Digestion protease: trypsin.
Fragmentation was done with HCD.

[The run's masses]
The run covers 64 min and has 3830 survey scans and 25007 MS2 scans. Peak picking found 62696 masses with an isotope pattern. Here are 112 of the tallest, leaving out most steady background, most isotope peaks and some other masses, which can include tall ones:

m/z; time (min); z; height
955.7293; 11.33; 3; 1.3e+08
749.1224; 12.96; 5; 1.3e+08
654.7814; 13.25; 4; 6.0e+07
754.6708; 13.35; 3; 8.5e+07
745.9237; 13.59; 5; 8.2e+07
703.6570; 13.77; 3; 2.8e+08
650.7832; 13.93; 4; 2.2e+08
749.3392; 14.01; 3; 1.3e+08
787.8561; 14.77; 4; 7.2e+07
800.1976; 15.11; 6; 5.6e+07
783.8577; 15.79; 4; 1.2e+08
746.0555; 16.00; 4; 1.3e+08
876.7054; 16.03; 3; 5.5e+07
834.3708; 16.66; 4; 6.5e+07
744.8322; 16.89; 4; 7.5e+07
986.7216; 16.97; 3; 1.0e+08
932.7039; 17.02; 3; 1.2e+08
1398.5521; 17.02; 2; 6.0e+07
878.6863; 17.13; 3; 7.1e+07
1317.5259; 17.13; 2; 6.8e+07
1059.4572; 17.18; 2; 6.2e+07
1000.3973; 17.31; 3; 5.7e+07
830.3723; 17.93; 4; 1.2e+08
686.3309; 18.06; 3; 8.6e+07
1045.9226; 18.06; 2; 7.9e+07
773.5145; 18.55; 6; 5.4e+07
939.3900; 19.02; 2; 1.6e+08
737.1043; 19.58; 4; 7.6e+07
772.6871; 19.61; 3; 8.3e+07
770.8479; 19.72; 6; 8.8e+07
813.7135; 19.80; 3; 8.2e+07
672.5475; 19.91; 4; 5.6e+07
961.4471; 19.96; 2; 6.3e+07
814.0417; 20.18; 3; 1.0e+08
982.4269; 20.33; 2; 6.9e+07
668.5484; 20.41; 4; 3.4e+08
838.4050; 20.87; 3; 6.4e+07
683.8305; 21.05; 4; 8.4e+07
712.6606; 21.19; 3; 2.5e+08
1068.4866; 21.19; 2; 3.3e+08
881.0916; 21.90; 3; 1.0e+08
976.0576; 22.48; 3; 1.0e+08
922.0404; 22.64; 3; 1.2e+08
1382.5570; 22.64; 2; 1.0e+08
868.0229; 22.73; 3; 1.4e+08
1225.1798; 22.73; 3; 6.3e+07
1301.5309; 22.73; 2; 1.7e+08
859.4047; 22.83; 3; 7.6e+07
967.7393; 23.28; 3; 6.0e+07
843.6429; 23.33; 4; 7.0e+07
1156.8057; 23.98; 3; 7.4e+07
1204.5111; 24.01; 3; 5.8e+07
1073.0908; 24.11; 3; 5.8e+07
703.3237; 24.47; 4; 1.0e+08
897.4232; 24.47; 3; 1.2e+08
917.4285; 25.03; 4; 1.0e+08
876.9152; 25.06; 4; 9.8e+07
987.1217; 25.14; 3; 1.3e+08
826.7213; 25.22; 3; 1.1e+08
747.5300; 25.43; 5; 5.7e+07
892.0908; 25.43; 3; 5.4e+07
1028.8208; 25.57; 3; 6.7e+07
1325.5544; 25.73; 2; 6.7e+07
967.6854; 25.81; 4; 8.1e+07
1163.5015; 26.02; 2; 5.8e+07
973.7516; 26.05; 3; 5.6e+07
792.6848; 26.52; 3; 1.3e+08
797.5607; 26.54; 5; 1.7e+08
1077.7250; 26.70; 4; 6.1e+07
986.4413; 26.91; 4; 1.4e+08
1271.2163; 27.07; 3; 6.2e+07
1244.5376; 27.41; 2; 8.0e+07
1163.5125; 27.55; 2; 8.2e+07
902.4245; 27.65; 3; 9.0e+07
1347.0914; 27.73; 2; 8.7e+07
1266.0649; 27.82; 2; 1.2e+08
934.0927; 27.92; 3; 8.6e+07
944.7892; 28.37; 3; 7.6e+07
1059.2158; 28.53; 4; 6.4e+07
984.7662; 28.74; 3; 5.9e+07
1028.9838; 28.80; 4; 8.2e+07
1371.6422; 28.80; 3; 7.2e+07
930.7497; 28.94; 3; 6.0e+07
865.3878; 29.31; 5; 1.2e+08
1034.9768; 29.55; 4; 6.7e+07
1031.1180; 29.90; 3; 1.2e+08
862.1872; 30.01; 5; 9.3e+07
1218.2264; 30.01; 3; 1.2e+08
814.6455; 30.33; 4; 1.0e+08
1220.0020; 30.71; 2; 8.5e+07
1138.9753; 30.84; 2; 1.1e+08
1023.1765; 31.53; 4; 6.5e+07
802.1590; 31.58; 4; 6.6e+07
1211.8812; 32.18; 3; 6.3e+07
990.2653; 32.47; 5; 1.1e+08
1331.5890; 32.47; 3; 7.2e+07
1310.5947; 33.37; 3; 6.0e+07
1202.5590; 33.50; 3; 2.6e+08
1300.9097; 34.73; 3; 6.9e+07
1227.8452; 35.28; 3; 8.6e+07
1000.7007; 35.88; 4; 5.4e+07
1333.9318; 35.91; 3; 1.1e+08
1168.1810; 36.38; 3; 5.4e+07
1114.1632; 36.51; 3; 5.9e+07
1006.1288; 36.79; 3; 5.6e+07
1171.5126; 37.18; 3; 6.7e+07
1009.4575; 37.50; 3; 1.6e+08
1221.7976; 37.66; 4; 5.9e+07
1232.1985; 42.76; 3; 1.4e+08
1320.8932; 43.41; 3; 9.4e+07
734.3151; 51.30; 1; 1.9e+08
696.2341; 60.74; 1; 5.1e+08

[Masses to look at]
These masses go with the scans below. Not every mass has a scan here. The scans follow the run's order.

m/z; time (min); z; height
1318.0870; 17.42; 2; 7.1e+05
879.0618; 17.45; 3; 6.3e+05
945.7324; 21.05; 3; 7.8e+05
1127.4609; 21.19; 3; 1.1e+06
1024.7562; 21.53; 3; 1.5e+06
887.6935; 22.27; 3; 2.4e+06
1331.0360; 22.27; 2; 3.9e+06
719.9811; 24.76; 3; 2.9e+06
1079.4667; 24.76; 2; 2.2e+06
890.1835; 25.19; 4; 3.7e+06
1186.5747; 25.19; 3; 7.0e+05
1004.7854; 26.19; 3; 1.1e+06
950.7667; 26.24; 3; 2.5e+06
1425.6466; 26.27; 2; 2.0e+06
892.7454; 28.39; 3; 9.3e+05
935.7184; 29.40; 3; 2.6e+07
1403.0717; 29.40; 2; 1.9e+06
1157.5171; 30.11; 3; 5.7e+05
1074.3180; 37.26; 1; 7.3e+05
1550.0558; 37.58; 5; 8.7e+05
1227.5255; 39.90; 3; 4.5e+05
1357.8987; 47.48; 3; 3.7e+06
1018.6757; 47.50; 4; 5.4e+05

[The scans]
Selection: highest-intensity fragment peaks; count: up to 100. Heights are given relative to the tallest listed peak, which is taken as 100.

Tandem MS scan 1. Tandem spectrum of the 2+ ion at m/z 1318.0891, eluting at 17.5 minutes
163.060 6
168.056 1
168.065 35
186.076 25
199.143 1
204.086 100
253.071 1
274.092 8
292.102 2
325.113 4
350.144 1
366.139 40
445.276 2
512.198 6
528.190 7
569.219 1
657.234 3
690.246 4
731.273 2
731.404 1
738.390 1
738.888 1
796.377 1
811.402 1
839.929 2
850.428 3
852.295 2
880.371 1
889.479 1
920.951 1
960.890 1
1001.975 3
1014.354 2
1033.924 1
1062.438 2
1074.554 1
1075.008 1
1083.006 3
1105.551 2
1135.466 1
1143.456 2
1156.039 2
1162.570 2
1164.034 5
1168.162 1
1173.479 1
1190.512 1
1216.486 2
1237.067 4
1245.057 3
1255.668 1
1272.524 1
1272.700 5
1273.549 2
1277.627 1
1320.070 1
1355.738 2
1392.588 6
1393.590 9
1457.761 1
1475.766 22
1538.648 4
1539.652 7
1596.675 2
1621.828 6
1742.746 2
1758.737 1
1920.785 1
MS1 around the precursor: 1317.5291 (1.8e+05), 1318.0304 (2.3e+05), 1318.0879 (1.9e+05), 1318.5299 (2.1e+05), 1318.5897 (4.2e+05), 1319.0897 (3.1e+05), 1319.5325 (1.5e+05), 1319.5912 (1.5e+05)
Fragment ions: y4 at 445.276; y7 at 731.404; y9 at 889.479; y11 at 1074.554; b2 at 199.143; b9-NH3 at 811.402; ox HexNAc-2H2O at 168.065; ox HexNAc-H2O at 186.076; ox HexNAc at 204.086; ox HexHexNAc at 366.139; ox HexHexNAcFuc at 512.198; ox Hex2HexNAc at 528.190; Y1²⁺ at 738.390; Y2²⁺ at 839.929; Y3²⁺ at 920.951; Y4²⁺ at 1001.975; Y5²⁺ at 1083.006; Y0 at 1272.700; Y1 at 1475.766; Y1+Fuc at 1621.828; Y1²⁺ M+1 at 738.888
Sequences that fit:
1. VVANGTGTQGQLK, glycosylated (about 1362 Da of glycan, composition uncertain) (high)

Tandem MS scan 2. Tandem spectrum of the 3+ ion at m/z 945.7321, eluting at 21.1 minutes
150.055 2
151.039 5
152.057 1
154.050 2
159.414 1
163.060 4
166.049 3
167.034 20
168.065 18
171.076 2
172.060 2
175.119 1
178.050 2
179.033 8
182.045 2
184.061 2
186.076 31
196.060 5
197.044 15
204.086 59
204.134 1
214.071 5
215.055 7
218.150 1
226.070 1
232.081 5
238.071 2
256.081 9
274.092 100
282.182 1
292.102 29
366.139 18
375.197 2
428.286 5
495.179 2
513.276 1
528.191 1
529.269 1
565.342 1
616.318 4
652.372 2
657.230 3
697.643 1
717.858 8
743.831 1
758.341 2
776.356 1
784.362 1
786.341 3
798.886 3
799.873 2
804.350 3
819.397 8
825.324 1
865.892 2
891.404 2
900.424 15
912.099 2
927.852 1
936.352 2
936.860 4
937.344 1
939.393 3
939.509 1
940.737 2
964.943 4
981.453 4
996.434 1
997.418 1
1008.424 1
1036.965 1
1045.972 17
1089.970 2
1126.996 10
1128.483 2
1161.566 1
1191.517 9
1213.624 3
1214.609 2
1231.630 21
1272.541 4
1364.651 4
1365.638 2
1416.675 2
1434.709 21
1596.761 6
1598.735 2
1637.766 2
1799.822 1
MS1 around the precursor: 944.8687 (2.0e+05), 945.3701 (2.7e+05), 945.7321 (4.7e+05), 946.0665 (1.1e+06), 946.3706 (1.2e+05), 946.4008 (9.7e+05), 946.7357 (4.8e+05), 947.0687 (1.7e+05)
Fragment ions: y2 at 218.150; y4 at 428.286; y5 at 565.342; y6 at 652.372; y9 at 939.509; b7 at 804.350; b7-H2O at 786.341; a7 at 776.356; ox HexNAc-2H2O at 168.065; ox HexNAc-H2O at 186.076; ox HexNAc at 204.086; ox NeuAc-H2O at 274.092; ox NeuAc at 292.102; ox HexHexNAc at 366.139; ox Hex2HexNAc at 528.191; Y0²⁺ at 616.318; ox HexHexNAcNeuAc at 657.230; Y1²⁺ at 717.858; Y0 at 1231.630; Y1 at 1434.709; internal PIA at 282.182
Sequences that fit:
1. EYSTVSHPIAK, carrying O-linked sugar of composition HexNAc2Hex2NeuAc3 (+1603.551 Da) at an undetermined site (high)

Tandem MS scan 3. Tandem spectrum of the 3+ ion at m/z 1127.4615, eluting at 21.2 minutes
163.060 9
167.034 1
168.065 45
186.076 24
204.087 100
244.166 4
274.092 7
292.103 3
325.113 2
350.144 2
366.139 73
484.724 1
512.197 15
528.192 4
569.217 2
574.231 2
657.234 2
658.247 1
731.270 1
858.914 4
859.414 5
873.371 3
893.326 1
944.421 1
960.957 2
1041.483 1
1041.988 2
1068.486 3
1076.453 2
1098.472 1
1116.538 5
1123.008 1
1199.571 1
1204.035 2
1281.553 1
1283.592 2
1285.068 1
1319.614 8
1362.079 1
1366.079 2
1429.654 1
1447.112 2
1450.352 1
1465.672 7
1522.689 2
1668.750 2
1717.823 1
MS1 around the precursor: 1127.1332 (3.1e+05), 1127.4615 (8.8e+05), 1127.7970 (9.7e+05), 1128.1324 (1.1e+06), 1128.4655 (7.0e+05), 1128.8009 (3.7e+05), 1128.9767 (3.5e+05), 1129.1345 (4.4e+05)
Fragment ions: y2 at 244.166; b5 at 574.231; b8 at 873.371; ox HexNAc-2H2O at 168.065; ox HexNAc-H2O at 186.076; ox HexNAc at 204.087; ox NeuAc-H2O at 274.092; ox NeuAc at 292.103; ox HexHexNAc at 366.139; ox HexHexNAcFuc at 512.197; ox Hex2HexNAc at 528.192; ox HexHexNAcNeuAc at 657.234; Y0 at 1116.538; Y1 at 1319.614; Y1+Fuc at 1465.672; Y2 at 1522.689; Y2+Fuc at 1668.750
Sequences that fit:
1. N[Glycan:HexNAc5Hex5Fuc1NeuAc1]EC[Carbamidomethyl]GILADPK isolated at M+1 (high)

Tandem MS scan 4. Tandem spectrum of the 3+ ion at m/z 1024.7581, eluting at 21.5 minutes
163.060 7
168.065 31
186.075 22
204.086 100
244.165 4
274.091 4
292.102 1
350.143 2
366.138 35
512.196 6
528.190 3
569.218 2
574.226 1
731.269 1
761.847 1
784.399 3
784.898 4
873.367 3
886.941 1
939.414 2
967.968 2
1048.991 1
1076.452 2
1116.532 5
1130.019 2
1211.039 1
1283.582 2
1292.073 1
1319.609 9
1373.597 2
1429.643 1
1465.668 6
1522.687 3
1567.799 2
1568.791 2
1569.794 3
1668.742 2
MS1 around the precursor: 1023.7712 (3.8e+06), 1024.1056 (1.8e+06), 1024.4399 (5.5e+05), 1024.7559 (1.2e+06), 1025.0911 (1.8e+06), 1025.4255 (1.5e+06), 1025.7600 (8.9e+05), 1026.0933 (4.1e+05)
Fragment ions: y2 at 244.165; b5 at 574.226; b8 at 873.367; ox HexNAc-2H2O at 168.065; ox HexNAc-H2O at 186.075; ox HexNAc at 204.086; ox HexHexNAc at 366.138; ox HexHexNAcFuc at 512.196; ox Hex2HexNAc at 528.190; Y2²⁺ at 761.847; Y0 at 1116.532; Y1 at 1319.609; Y1+Fuc at 1465.668; Y2 at 1522.687; Y2+Fuc at 1668.742
Sequences that fit:
1. NEC[Carbamidomethyl]GILADPK plus an N-glycan near 1956 Da; its composition is open (high)

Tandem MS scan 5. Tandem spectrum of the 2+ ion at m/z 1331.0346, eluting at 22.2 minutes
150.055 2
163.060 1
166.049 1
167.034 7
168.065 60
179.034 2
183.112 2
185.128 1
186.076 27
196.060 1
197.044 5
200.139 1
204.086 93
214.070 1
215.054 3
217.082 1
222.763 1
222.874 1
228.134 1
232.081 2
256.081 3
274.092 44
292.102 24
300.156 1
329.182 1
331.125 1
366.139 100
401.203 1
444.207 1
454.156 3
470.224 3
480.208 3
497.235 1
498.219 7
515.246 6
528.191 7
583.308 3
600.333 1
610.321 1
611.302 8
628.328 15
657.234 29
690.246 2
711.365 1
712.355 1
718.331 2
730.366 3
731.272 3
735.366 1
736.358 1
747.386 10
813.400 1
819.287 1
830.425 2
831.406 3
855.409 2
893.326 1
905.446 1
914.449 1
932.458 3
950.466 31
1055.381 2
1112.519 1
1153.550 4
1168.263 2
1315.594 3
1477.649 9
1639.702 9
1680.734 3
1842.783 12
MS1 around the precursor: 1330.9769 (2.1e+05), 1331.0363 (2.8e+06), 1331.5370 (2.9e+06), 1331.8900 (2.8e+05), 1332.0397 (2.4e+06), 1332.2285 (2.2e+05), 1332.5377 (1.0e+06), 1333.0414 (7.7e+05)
Fragment ions: b2 at 185.128; b4 at 401.203; b5 at 515.246; b5-H2O at 497.235; b5-NH3 at 498.219; ox HexNAc-2H2O at 168.065; ox HexNAc-H2O at 186.076; ox HexNAc at 204.086; ox NeuAc-H2O at 274.092; ox NeuAc at 292.102; ox HexHexNAc at 366.139; ox Hex2HexNAc at 528.191; ox HexHexNAcNeuAc at 657.234; Y0 at 950.466; Y1 at 1153.550; Y4 at 1680.734; Y5 at 1842.783; internal SE at 217.082; internal SEN at 331.125
Sequences that fit:
1. LASEN[Glycan:HexNAc3Hex5NeuAc1]ASMK (high)

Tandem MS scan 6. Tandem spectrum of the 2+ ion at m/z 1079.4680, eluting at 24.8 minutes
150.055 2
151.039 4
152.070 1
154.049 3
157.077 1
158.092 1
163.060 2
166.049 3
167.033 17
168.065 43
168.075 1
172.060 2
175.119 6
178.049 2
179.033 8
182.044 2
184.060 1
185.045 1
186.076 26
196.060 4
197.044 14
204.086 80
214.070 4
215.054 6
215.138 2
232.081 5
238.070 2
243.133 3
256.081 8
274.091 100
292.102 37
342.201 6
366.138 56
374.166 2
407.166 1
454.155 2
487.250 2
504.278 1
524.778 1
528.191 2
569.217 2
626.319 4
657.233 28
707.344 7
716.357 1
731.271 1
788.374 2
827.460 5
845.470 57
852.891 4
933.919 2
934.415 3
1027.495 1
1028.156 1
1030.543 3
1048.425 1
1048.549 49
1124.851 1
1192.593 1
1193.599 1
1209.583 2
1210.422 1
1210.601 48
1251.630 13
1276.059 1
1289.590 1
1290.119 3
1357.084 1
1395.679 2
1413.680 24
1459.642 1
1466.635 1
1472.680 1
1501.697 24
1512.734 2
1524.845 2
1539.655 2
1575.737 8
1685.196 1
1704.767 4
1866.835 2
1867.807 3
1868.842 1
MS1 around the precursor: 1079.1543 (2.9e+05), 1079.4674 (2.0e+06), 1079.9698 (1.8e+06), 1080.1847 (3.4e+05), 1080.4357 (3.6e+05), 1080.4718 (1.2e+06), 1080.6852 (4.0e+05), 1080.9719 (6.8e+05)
Fragment ions: y1 at 175.119; y4 at 504.278; b2 at 243.133; b3 at 342.201; y1-NH3 at 158.092; y3-NH3 at 374.166; y4-NH3 at 487.250; a2 at 215.138; ox HexNAc-2H2O at 168.065; ox HexNAc-H2O at 186.076; ox HexNAc at 204.086; ox NeuAc-H2O at 274.091; ox NeuAc at 292.102; ox HexHexNAc at 366.138; Y1²⁺ at 524.778; ox Hex2HexNAc at 528.191; ox HexHexNAcNeuAc at 657.233; Y0 at 845.470; Y1 at 1048.549
Sequences that fit:
1. EIVIS[Glycan:O-HexNAc2Hex2NeuAc2]ER (high)

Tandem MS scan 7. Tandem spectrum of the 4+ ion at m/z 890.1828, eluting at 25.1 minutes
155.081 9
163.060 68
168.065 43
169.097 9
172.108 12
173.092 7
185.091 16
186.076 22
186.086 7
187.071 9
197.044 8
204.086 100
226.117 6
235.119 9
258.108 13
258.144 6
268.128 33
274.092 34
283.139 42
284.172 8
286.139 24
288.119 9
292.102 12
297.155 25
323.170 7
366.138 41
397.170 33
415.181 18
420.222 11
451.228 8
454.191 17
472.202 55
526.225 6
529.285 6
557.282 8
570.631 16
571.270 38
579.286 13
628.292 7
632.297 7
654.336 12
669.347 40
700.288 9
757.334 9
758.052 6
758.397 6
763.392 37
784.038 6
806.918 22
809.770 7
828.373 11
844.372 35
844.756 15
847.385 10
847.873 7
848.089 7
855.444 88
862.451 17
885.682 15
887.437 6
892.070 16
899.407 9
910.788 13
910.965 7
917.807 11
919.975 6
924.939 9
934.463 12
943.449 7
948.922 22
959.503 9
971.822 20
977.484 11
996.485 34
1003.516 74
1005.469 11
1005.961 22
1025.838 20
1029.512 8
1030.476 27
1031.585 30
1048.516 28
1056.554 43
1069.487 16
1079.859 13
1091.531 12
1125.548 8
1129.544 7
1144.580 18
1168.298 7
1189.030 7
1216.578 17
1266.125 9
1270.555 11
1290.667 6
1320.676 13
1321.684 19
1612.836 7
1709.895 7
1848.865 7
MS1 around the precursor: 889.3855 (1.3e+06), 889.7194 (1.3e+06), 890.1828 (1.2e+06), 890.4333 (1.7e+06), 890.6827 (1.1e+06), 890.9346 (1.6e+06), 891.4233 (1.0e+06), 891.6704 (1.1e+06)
Fragment ions: y2 at 284.172; y7 at 862.451; y8 at 959.503; y9 at 1056.554; y11 at 1290.667; y13²⁺ at 758.397; y14 at 1612.836; y14²⁺ at 806.918; y15 at 1709.895; y15²⁺ at 855.444; y15³⁺ at 570.631; y18²⁺ at 1003.516; y18³⁺ at 669.347; y21²⁺ at 1144.580; y21³⁺ at 763.392; y24²⁺ at 1266.125; y26³⁺ at 910.788; y27³⁺ at 934.463; y28³⁺ at 977.484; y29³⁺ at 996.485; y30³⁺ at 1029.512; y31³⁺ at 1048.516; y32³⁺ at 1091.531; b2 at 185.091; b3 at 286.139; b4 at 415.181; b5 at 472.202; b6 at 571.270; b7 at 628.292; b8 at 757.334; b9 at 828.373; b10 at 899.407; b14 at 1270.555; y16-NH3²⁺ at 910.965; b3-H2O at 268.128; b4-H2O at 397.170; b5-H2O at 454.191; a3 at 258.144; precursor-H2O⁴⁺ at 885.682; internal PG at 155.081; internal PA at 169.097; internal AT at 173.092; internal QG at 186.086; internal EG at 187.071; internal QP at 226.117; internal PH at 235.119; internal GEA at 258.108; internal PGQ at 283.139; internal TEG at 288.119; internal QPA at 297.155; internal QPP at 323.170; internal QPPP at 420.222; internal PPQQ at 451.228; internal PPQPH at 557.282; internal PPQQQ at 579.286; internal PPPQPH at 654.336
Sequences that fit:
1. [Acetyl]-AATEGVGEAAQGGEPGQPAQPPPQPHPPPPQQQHK (very high)

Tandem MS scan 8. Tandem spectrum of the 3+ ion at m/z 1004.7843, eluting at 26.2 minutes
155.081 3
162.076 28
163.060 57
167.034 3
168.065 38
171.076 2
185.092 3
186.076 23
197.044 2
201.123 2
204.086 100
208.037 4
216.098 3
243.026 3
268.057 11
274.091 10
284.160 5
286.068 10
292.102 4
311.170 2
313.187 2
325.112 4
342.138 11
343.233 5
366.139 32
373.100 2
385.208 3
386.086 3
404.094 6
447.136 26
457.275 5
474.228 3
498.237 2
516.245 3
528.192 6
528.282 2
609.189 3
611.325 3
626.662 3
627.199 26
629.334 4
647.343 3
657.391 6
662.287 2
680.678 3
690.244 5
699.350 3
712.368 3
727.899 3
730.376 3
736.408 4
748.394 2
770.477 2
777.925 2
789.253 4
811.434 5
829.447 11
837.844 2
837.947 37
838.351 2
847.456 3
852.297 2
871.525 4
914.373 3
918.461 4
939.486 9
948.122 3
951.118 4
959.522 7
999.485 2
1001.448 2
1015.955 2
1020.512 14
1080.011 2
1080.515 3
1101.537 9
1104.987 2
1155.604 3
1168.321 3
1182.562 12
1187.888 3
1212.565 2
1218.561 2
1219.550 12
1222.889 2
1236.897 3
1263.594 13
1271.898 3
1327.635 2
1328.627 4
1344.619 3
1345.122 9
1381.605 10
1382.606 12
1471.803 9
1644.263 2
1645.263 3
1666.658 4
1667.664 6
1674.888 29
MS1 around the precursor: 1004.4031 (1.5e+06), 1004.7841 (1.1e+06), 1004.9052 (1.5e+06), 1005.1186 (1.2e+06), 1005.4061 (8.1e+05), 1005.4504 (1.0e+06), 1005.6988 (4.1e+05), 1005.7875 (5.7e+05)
Fragment ions: y3 at 343.233; y4 at 457.275; y6 at 657.391; y7 at 770.477; y8 at 871.525; b2 at 201.123; b3-H2O at 311.170; ox HexNAc-2H2O at 168.065; ox HexNAc-H2O at 186.076; ox HexNAc at 204.086; ox HexHexNAc at 366.139; ox Hex2HexNAc at 528.192; Y2³⁺ at 626.662; Y3³⁺ at 680.678; Y0²⁺ at 736.408; Y1²⁺ at 837.947; Y2²⁺ at 939.486; Y3²⁺ at 1020.512; Y4²⁺ at 1101.537; Y5²⁺ at 1182.562; Y0 at 1471.803; Y1 at 1674.888; internal SQ at 216.098
Sequences that fit:
1. LSQGNTTLSINPVK with an N-glycan of about 1541 Da, composition not settled (high)

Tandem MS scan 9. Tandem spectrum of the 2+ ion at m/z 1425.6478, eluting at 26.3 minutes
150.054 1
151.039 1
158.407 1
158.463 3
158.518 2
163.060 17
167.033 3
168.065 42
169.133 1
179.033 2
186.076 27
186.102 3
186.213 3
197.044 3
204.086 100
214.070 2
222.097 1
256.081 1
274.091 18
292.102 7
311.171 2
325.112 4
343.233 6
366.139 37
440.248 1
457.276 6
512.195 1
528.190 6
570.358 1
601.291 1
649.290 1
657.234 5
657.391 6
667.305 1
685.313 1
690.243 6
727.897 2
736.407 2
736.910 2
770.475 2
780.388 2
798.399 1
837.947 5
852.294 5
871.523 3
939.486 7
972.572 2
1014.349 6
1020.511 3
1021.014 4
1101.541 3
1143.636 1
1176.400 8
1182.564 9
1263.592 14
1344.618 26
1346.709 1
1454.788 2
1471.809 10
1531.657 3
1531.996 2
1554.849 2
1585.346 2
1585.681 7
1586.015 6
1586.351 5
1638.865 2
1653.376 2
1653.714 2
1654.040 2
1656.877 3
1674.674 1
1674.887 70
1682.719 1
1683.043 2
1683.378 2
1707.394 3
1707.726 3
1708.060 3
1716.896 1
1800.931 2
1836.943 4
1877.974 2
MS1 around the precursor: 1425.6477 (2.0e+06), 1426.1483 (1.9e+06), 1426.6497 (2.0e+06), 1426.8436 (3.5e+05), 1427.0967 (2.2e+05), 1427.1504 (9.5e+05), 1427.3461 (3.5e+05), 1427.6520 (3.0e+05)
Fragment ions: y3 at 343.233; y4 at 457.276; y5 at 570.358; y6 at 657.391; y7 at 770.475; y8 at 871.523; y9 at 972.572; y11 at 1143.636; b6 at 601.291; y4-NH3 at 440.248; b3-H2O at 311.171; b7-NH3 at 685.313; b8-NH3 at 798.399; ox HexNAc-2H2O at 168.065; ox HexNAc-H2O at 186.076; ox HexNAc at 204.086; ox HexHexNAc at 366.139; ox Hex2HexNAc at 528.190; Y0²⁺ at 736.407; Y1²⁺ at 837.947; Y2²⁺ at 939.486; Y3²⁺ at 1020.511; Y4²⁺ at 1101.541; Y5²⁺ at 1182.564; Y0 at 1471.809; Y1 at 1674.887; Y2 at 1877.974; Y0²⁺ M+1 at 736.910; Y3²⁺ M+1 at 1021.014
Sequences that fit:
1. LSQGNTTLSINPVK with an N-glycan of about 1378 Da, composition not settled (high)

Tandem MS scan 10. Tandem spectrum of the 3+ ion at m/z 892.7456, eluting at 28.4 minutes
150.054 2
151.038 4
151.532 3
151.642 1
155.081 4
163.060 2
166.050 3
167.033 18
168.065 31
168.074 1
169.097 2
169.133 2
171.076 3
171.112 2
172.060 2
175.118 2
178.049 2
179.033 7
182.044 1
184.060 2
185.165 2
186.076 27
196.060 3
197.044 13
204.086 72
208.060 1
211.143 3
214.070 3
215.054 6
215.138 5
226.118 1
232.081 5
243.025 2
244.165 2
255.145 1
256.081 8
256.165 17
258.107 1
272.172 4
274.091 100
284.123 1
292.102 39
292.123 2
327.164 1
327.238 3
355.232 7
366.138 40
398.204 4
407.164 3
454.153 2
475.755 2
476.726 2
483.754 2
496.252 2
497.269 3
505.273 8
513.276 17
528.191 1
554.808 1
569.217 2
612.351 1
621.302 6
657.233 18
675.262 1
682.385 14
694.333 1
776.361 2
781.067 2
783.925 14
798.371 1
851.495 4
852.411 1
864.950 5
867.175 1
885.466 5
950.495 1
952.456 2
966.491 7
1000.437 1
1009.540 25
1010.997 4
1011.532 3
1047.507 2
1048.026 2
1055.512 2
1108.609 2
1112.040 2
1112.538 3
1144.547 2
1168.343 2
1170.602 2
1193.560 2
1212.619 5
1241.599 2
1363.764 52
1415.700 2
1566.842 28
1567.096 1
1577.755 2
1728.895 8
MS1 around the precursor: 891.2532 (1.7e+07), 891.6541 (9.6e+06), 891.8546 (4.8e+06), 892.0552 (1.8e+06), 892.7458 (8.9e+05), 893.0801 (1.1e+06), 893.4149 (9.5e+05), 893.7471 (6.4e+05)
Fragment ions: y1 at 175.118; y2 at 272.172; y5 at 513.276; y6 at 612.351; y10 at 1009.540; y10²⁺ at 505.273; y11 at 1108.609; y11²⁺ at 554.808; b3 at 256.165; b4 at 355.232; b9 at 851.495; y2-NH3 at 255.145; y5-NH3 at 496.252; a4 at 327.238; ox HexNAc-2H2O at 168.065; ox HexNAc-H2O at 186.076; ox HexNAc at 204.086; ox NeuAc-H2O at 274.091; ox NeuAc at 292.102; ox HexHexNAc at 366.138; ox Hex2HexNAc at 528.191; ox HexHexNAcNeuAc at 657.233; Y0²⁺ at 682.385; Y1²⁺ at 783.925; Y0 at 1363.764; Y1 at 1566.842; internal PG at 155.081; internal AV at 171.112; internal PTQ at 327.164; internal PTQA at 398.204; internal PTQAV at 497.269
Sequences that fit:
1. AALVPTQAVPGSPR with O-linked sugar of composition HexNAc2Hex2NeuAc2 (+1312.455 Da) (unlocalised) (high)

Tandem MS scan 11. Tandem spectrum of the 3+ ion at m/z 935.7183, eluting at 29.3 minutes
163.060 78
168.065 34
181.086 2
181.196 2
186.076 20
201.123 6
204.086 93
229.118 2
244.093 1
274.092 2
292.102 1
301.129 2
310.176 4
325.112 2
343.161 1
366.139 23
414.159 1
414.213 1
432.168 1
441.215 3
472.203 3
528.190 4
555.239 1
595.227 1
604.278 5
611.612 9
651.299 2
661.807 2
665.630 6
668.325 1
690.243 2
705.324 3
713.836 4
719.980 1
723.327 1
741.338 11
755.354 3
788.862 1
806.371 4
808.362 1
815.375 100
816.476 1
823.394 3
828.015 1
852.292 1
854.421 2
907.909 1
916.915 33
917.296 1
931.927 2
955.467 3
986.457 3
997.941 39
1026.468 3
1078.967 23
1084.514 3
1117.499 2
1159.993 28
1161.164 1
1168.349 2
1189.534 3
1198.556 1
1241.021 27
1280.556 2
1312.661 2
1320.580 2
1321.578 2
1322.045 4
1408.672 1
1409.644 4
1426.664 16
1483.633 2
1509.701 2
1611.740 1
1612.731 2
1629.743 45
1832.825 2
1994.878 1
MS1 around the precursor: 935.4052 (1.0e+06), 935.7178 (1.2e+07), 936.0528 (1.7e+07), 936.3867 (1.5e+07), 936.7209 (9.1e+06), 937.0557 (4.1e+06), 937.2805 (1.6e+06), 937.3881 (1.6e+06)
Fragment ions: y2 at 310.176; y3 at 441.215; y4 at 604.278; y5 at 741.338; y6 at 854.421; y7 at 955.467; y8 at 1084.514; y9 at 1198.556; b2 at 229.118; b3 at 343.161; b4 at 472.203; b7 at 823.394; b8 at 986.457; b9 at 1117.499; b10 at 1280.556; b5-H2O at 555.239; b6-H2O at 668.325; b7-NH3 at 806.371; a2 at 201.123; ox HexNAc-2H2O at 168.065; ox HexNAc-H2O at 186.076; ox HexNAc at 204.086; ox HexHexNAc at 366.139; ox Hex2HexNAc at 528.190; Y2³⁺ at 611.612; Y3³⁺ at 665.630; Y0²⁺ at 713.836; Y1²⁺ at 815.375; Y2²⁺ at 916.915; Y3²⁺ at 997.941; Y4²⁺ at 1078.967; Y5²⁺ at 1159.993; Y0 at 1426.664; Y1 at 1629.743; Y2 at 1832.825; Y3 at 1994.878; internal NE at 244.093; internal HY at 301.129; internal IHY at 414.213; internal HYM at 432.168
Sequences that fit:
1. DLNETIHYMYK with an N-glycan of about 1378 Da, composition not settled (high)

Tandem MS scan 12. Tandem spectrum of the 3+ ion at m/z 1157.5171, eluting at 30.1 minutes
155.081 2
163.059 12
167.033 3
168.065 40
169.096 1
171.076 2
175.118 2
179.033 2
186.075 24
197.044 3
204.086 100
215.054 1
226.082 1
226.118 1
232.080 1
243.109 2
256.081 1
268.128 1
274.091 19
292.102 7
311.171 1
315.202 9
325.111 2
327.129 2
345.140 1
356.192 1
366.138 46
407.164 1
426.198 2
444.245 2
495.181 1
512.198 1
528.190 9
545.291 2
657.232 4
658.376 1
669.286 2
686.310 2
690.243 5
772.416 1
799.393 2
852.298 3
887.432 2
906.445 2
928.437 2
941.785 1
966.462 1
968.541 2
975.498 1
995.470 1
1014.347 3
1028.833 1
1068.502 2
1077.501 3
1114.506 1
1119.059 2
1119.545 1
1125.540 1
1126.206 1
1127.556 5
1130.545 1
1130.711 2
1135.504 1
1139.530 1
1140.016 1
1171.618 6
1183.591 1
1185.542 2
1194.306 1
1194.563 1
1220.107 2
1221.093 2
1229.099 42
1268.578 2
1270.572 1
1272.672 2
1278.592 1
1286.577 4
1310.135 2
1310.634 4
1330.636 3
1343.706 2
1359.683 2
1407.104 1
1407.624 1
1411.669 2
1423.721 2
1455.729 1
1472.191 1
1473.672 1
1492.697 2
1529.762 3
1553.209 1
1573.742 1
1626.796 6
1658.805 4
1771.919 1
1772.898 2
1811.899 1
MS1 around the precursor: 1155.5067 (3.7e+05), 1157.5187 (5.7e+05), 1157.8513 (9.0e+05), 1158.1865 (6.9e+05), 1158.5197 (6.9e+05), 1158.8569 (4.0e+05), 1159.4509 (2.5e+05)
Fragment ions: y3 at 315.202; y4 at 444.245; y5 at 545.291; y6 at 658.376; y7 at 772.416; y9 at 968.541; y14 at 1455.729; b4 at 345.140; b7 at 686.310; b8 at 799.393; b9 at 928.437; b11 at 1114.506; b12 at 1185.542; b13 at 1286.577; b3-H2O at 226.082; b4-H2O at 327.129; b5-H2O at 426.198; b7-NH3 at 669.286; b13-H2O at 1268.578; ox HexNAc-2H2O at 168.065; ox HexNAc-H2O at 186.075; ox HexNAc at 204.086; ox HexHexNAc at 366.138; ox Hex2HexNAc at 528.190; Y2³⁺ at 887.432; Y4³⁺ at 995.470; Y0²⁺ at 1127.556; Y1²⁺ at 1229.099; Y2²⁺ at 1330.636; Y3²⁺ at 1411.669; Y4²⁺ at 1492.697; internal PA at 169.096; internal NQ at 243.109; internal PVN at 311.171; internal NQI at 356.192
Sequences that fit:
1. ADGTVNQIEGEATPVNLTEPAK with an N-glycan of about 1216 Da, composition not settled (high)

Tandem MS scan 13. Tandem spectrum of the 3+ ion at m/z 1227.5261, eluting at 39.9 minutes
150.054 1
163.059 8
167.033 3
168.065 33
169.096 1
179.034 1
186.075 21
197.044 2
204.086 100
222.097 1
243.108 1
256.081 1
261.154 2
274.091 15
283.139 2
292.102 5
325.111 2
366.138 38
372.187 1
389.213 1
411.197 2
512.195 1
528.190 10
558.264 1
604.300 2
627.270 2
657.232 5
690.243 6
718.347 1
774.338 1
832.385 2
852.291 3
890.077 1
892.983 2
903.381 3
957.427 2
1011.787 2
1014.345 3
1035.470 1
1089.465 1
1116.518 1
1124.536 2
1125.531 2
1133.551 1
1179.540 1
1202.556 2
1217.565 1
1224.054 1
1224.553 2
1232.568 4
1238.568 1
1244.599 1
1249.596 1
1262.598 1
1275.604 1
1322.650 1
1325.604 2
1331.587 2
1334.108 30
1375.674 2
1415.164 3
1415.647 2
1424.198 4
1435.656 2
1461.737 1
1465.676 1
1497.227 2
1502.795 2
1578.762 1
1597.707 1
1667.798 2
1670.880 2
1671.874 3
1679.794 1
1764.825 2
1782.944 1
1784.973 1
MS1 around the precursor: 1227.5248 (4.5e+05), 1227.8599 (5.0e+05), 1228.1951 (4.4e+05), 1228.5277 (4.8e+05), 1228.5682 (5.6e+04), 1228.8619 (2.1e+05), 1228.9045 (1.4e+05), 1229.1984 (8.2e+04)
Fragment ions: y2 at 261.154; y3 at 389.213; y5 at 604.300; y6 at 718.347; y7 at 832.385; y10 at 1133.551; y11 at 1262.598; y12 at 1375.674; y19²⁺ at 1124.536; b6 at 627.270; b7 at 774.338; b8 at 903.381; b9 at 1089.465; b10 at 1202.556; b11 at 1331.587; y3-NH3 at 372.187; y10-NH3 at 1116.518; y11-H2O at 1244.599; ox HexNAc-2H2O at 168.065; ox HexNAc-H2O at 186.075; ox HexNAc at 204.086; ox HexHexNAc at 366.138; ox Hex2HexNAc at 528.190; Y2³⁺ at 957.427; Y0²⁺ at 1232.568; Y1²⁺ at 1334.108; Y2²⁺ at 1435.656; Y4²⁺ at 1597.707; internal PA at 169.096; internal NQ at 243.108; internal PAN at 283.139; internal PANQ at 411.197; internal PANQF at 558.264
Sequences that fit:
1. TDPANQFEWLESTLNNSQQNK carrying about 1216 Da of N-glycan of unsettled composition (high)

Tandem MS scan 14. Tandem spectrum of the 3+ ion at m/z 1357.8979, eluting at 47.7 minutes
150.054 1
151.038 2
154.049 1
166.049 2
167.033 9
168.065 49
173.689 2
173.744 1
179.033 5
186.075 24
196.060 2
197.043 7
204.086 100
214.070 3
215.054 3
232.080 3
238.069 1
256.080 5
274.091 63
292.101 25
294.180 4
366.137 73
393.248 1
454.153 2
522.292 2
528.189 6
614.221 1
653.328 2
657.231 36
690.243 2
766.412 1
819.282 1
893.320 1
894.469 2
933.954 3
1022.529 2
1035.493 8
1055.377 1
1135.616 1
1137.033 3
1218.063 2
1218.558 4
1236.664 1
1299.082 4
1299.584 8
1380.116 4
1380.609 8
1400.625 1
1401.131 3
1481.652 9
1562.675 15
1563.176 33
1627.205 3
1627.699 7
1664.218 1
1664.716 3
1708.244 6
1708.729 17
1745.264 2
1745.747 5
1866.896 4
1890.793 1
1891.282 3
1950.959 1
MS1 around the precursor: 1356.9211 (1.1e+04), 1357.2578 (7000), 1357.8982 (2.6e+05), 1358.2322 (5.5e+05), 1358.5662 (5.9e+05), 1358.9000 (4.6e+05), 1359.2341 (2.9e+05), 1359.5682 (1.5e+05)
Fragment ions: y2 at 294.180; y3 at 393.248; y4 at 522.292; y5 at 653.328; y6 at 766.412; y7 at 894.469; y8 at 1022.529; y9 at 1135.616; y10 at 1236.664; b6-NH3 at 614.221; ox HexNAc-2H2O at 168.065; ox HexNAc-H2O at 186.075; ox HexNAc at 204.086; ox NeuAc-H2O at 274.091; ox NeuAc at 292.101; ox HexHexNAc at 366.137; ox Hex2HexNAc at 528.189; ox HexHexNAcNeuAc at 657.231; Y0²⁺ at 933.954; Y1²⁺ at 1035.493; Y2²⁺ at 1137.033; Y3²⁺ at 1218.063; Y4²⁺ at 1299.082; Y5²⁺ at 1380.116; Y0 at 1866.896; Y3²⁺ M+1 at 1218.558; Y4²⁺ M+1 at 1299.584; Y5²⁺ M+1 at 1380.609
Sequences that fit:
1. LGAC[Carbamidomethyl]N[Glycan:HexNAc4Hex5NeuAc2]DTLQQLMEVFK (high)

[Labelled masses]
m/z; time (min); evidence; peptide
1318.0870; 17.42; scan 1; VVANGTGTQGQLK plus an N-glycan near 1362 Da; its composition is open
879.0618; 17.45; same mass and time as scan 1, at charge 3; VVANGTGTQGQLK with an N-glycan of about 1362 Da, composition not settled
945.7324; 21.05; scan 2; EYSTVSHPIAK plus O-linked sugar of composition HexNAc2Hex2NeuAc3 (+1603.551 Da), site not determined
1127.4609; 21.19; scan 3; N[Glycan:HexNAc5Hex5Fuc1NeuAc1]EC[Carbamidomethyl]GILADPK isolated at M+1
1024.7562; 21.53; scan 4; NEC[Carbamidomethyl]GILADPK plus an N-glycan near 1956 Da; its composition is open
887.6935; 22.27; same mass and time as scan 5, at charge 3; LASEN[Glycan:HexNAc3Hex5NeuAc1]ASMK
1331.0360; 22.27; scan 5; LASEN[Glycan:HexNAc3Hex5NeuAc1]ASMK
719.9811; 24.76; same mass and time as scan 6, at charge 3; EIVIS[Glycan:O-HexNAc2Hex2NeuAc2]ER
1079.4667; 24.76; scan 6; EIVIS[Glycan:O-HexNAc2Hex2NeuAc2]ER
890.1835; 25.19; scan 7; [Acetyl]-AATEGVGEAAQGGEPGQPAQPPPQPHPPPPQQQHK
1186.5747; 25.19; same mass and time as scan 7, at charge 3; [Acetyl]-AATEGVGEAAQGGEPGQPAQPPPQPHPPPPQQQHK
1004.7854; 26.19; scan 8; LSQGNTTLSINPVK, glycosylated (about 1541 Da of glycan, composition uncertain)
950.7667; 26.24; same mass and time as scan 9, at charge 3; LSQGNTTLSINPVK plus an N-glycan near 1378 Da; its composition is open
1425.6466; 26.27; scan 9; LSQGNTTLSINPVK with an N-glycan of about 1378 Da, composition not settled
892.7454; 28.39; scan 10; AALVPTQAVPGSPR + O-linked sugar of composition HexNAc2Hex2NeuAc2 (+1312.455 Da) (site open)
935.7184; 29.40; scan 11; DLNETIHYMYK with an N-glycan of about 1378 Da, composition not settled
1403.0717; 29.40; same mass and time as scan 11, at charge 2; DLNETIHYMYK plus an N-glycan near 1378 Da; its composition is open
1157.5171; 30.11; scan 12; ADGTVNQIEGEATPVNLTEPAK with an N-glycan of about 1216 Da, composition not settled
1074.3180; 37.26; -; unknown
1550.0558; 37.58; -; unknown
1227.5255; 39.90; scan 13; TDPANQFEWLESTLNNSQQNK plus an N-glycan near 1216 Da; its composition is open
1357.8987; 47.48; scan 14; LGAC[Carbamidomethyl]N[Glycan:HexNAc4Hex5NeuAc2]DTLQQLMEVFK
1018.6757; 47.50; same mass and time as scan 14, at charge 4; LGAC[Carbamidomethyl]N[Glycan:HexNAc4Hex5NeuAc2]DTLQQLMEVFK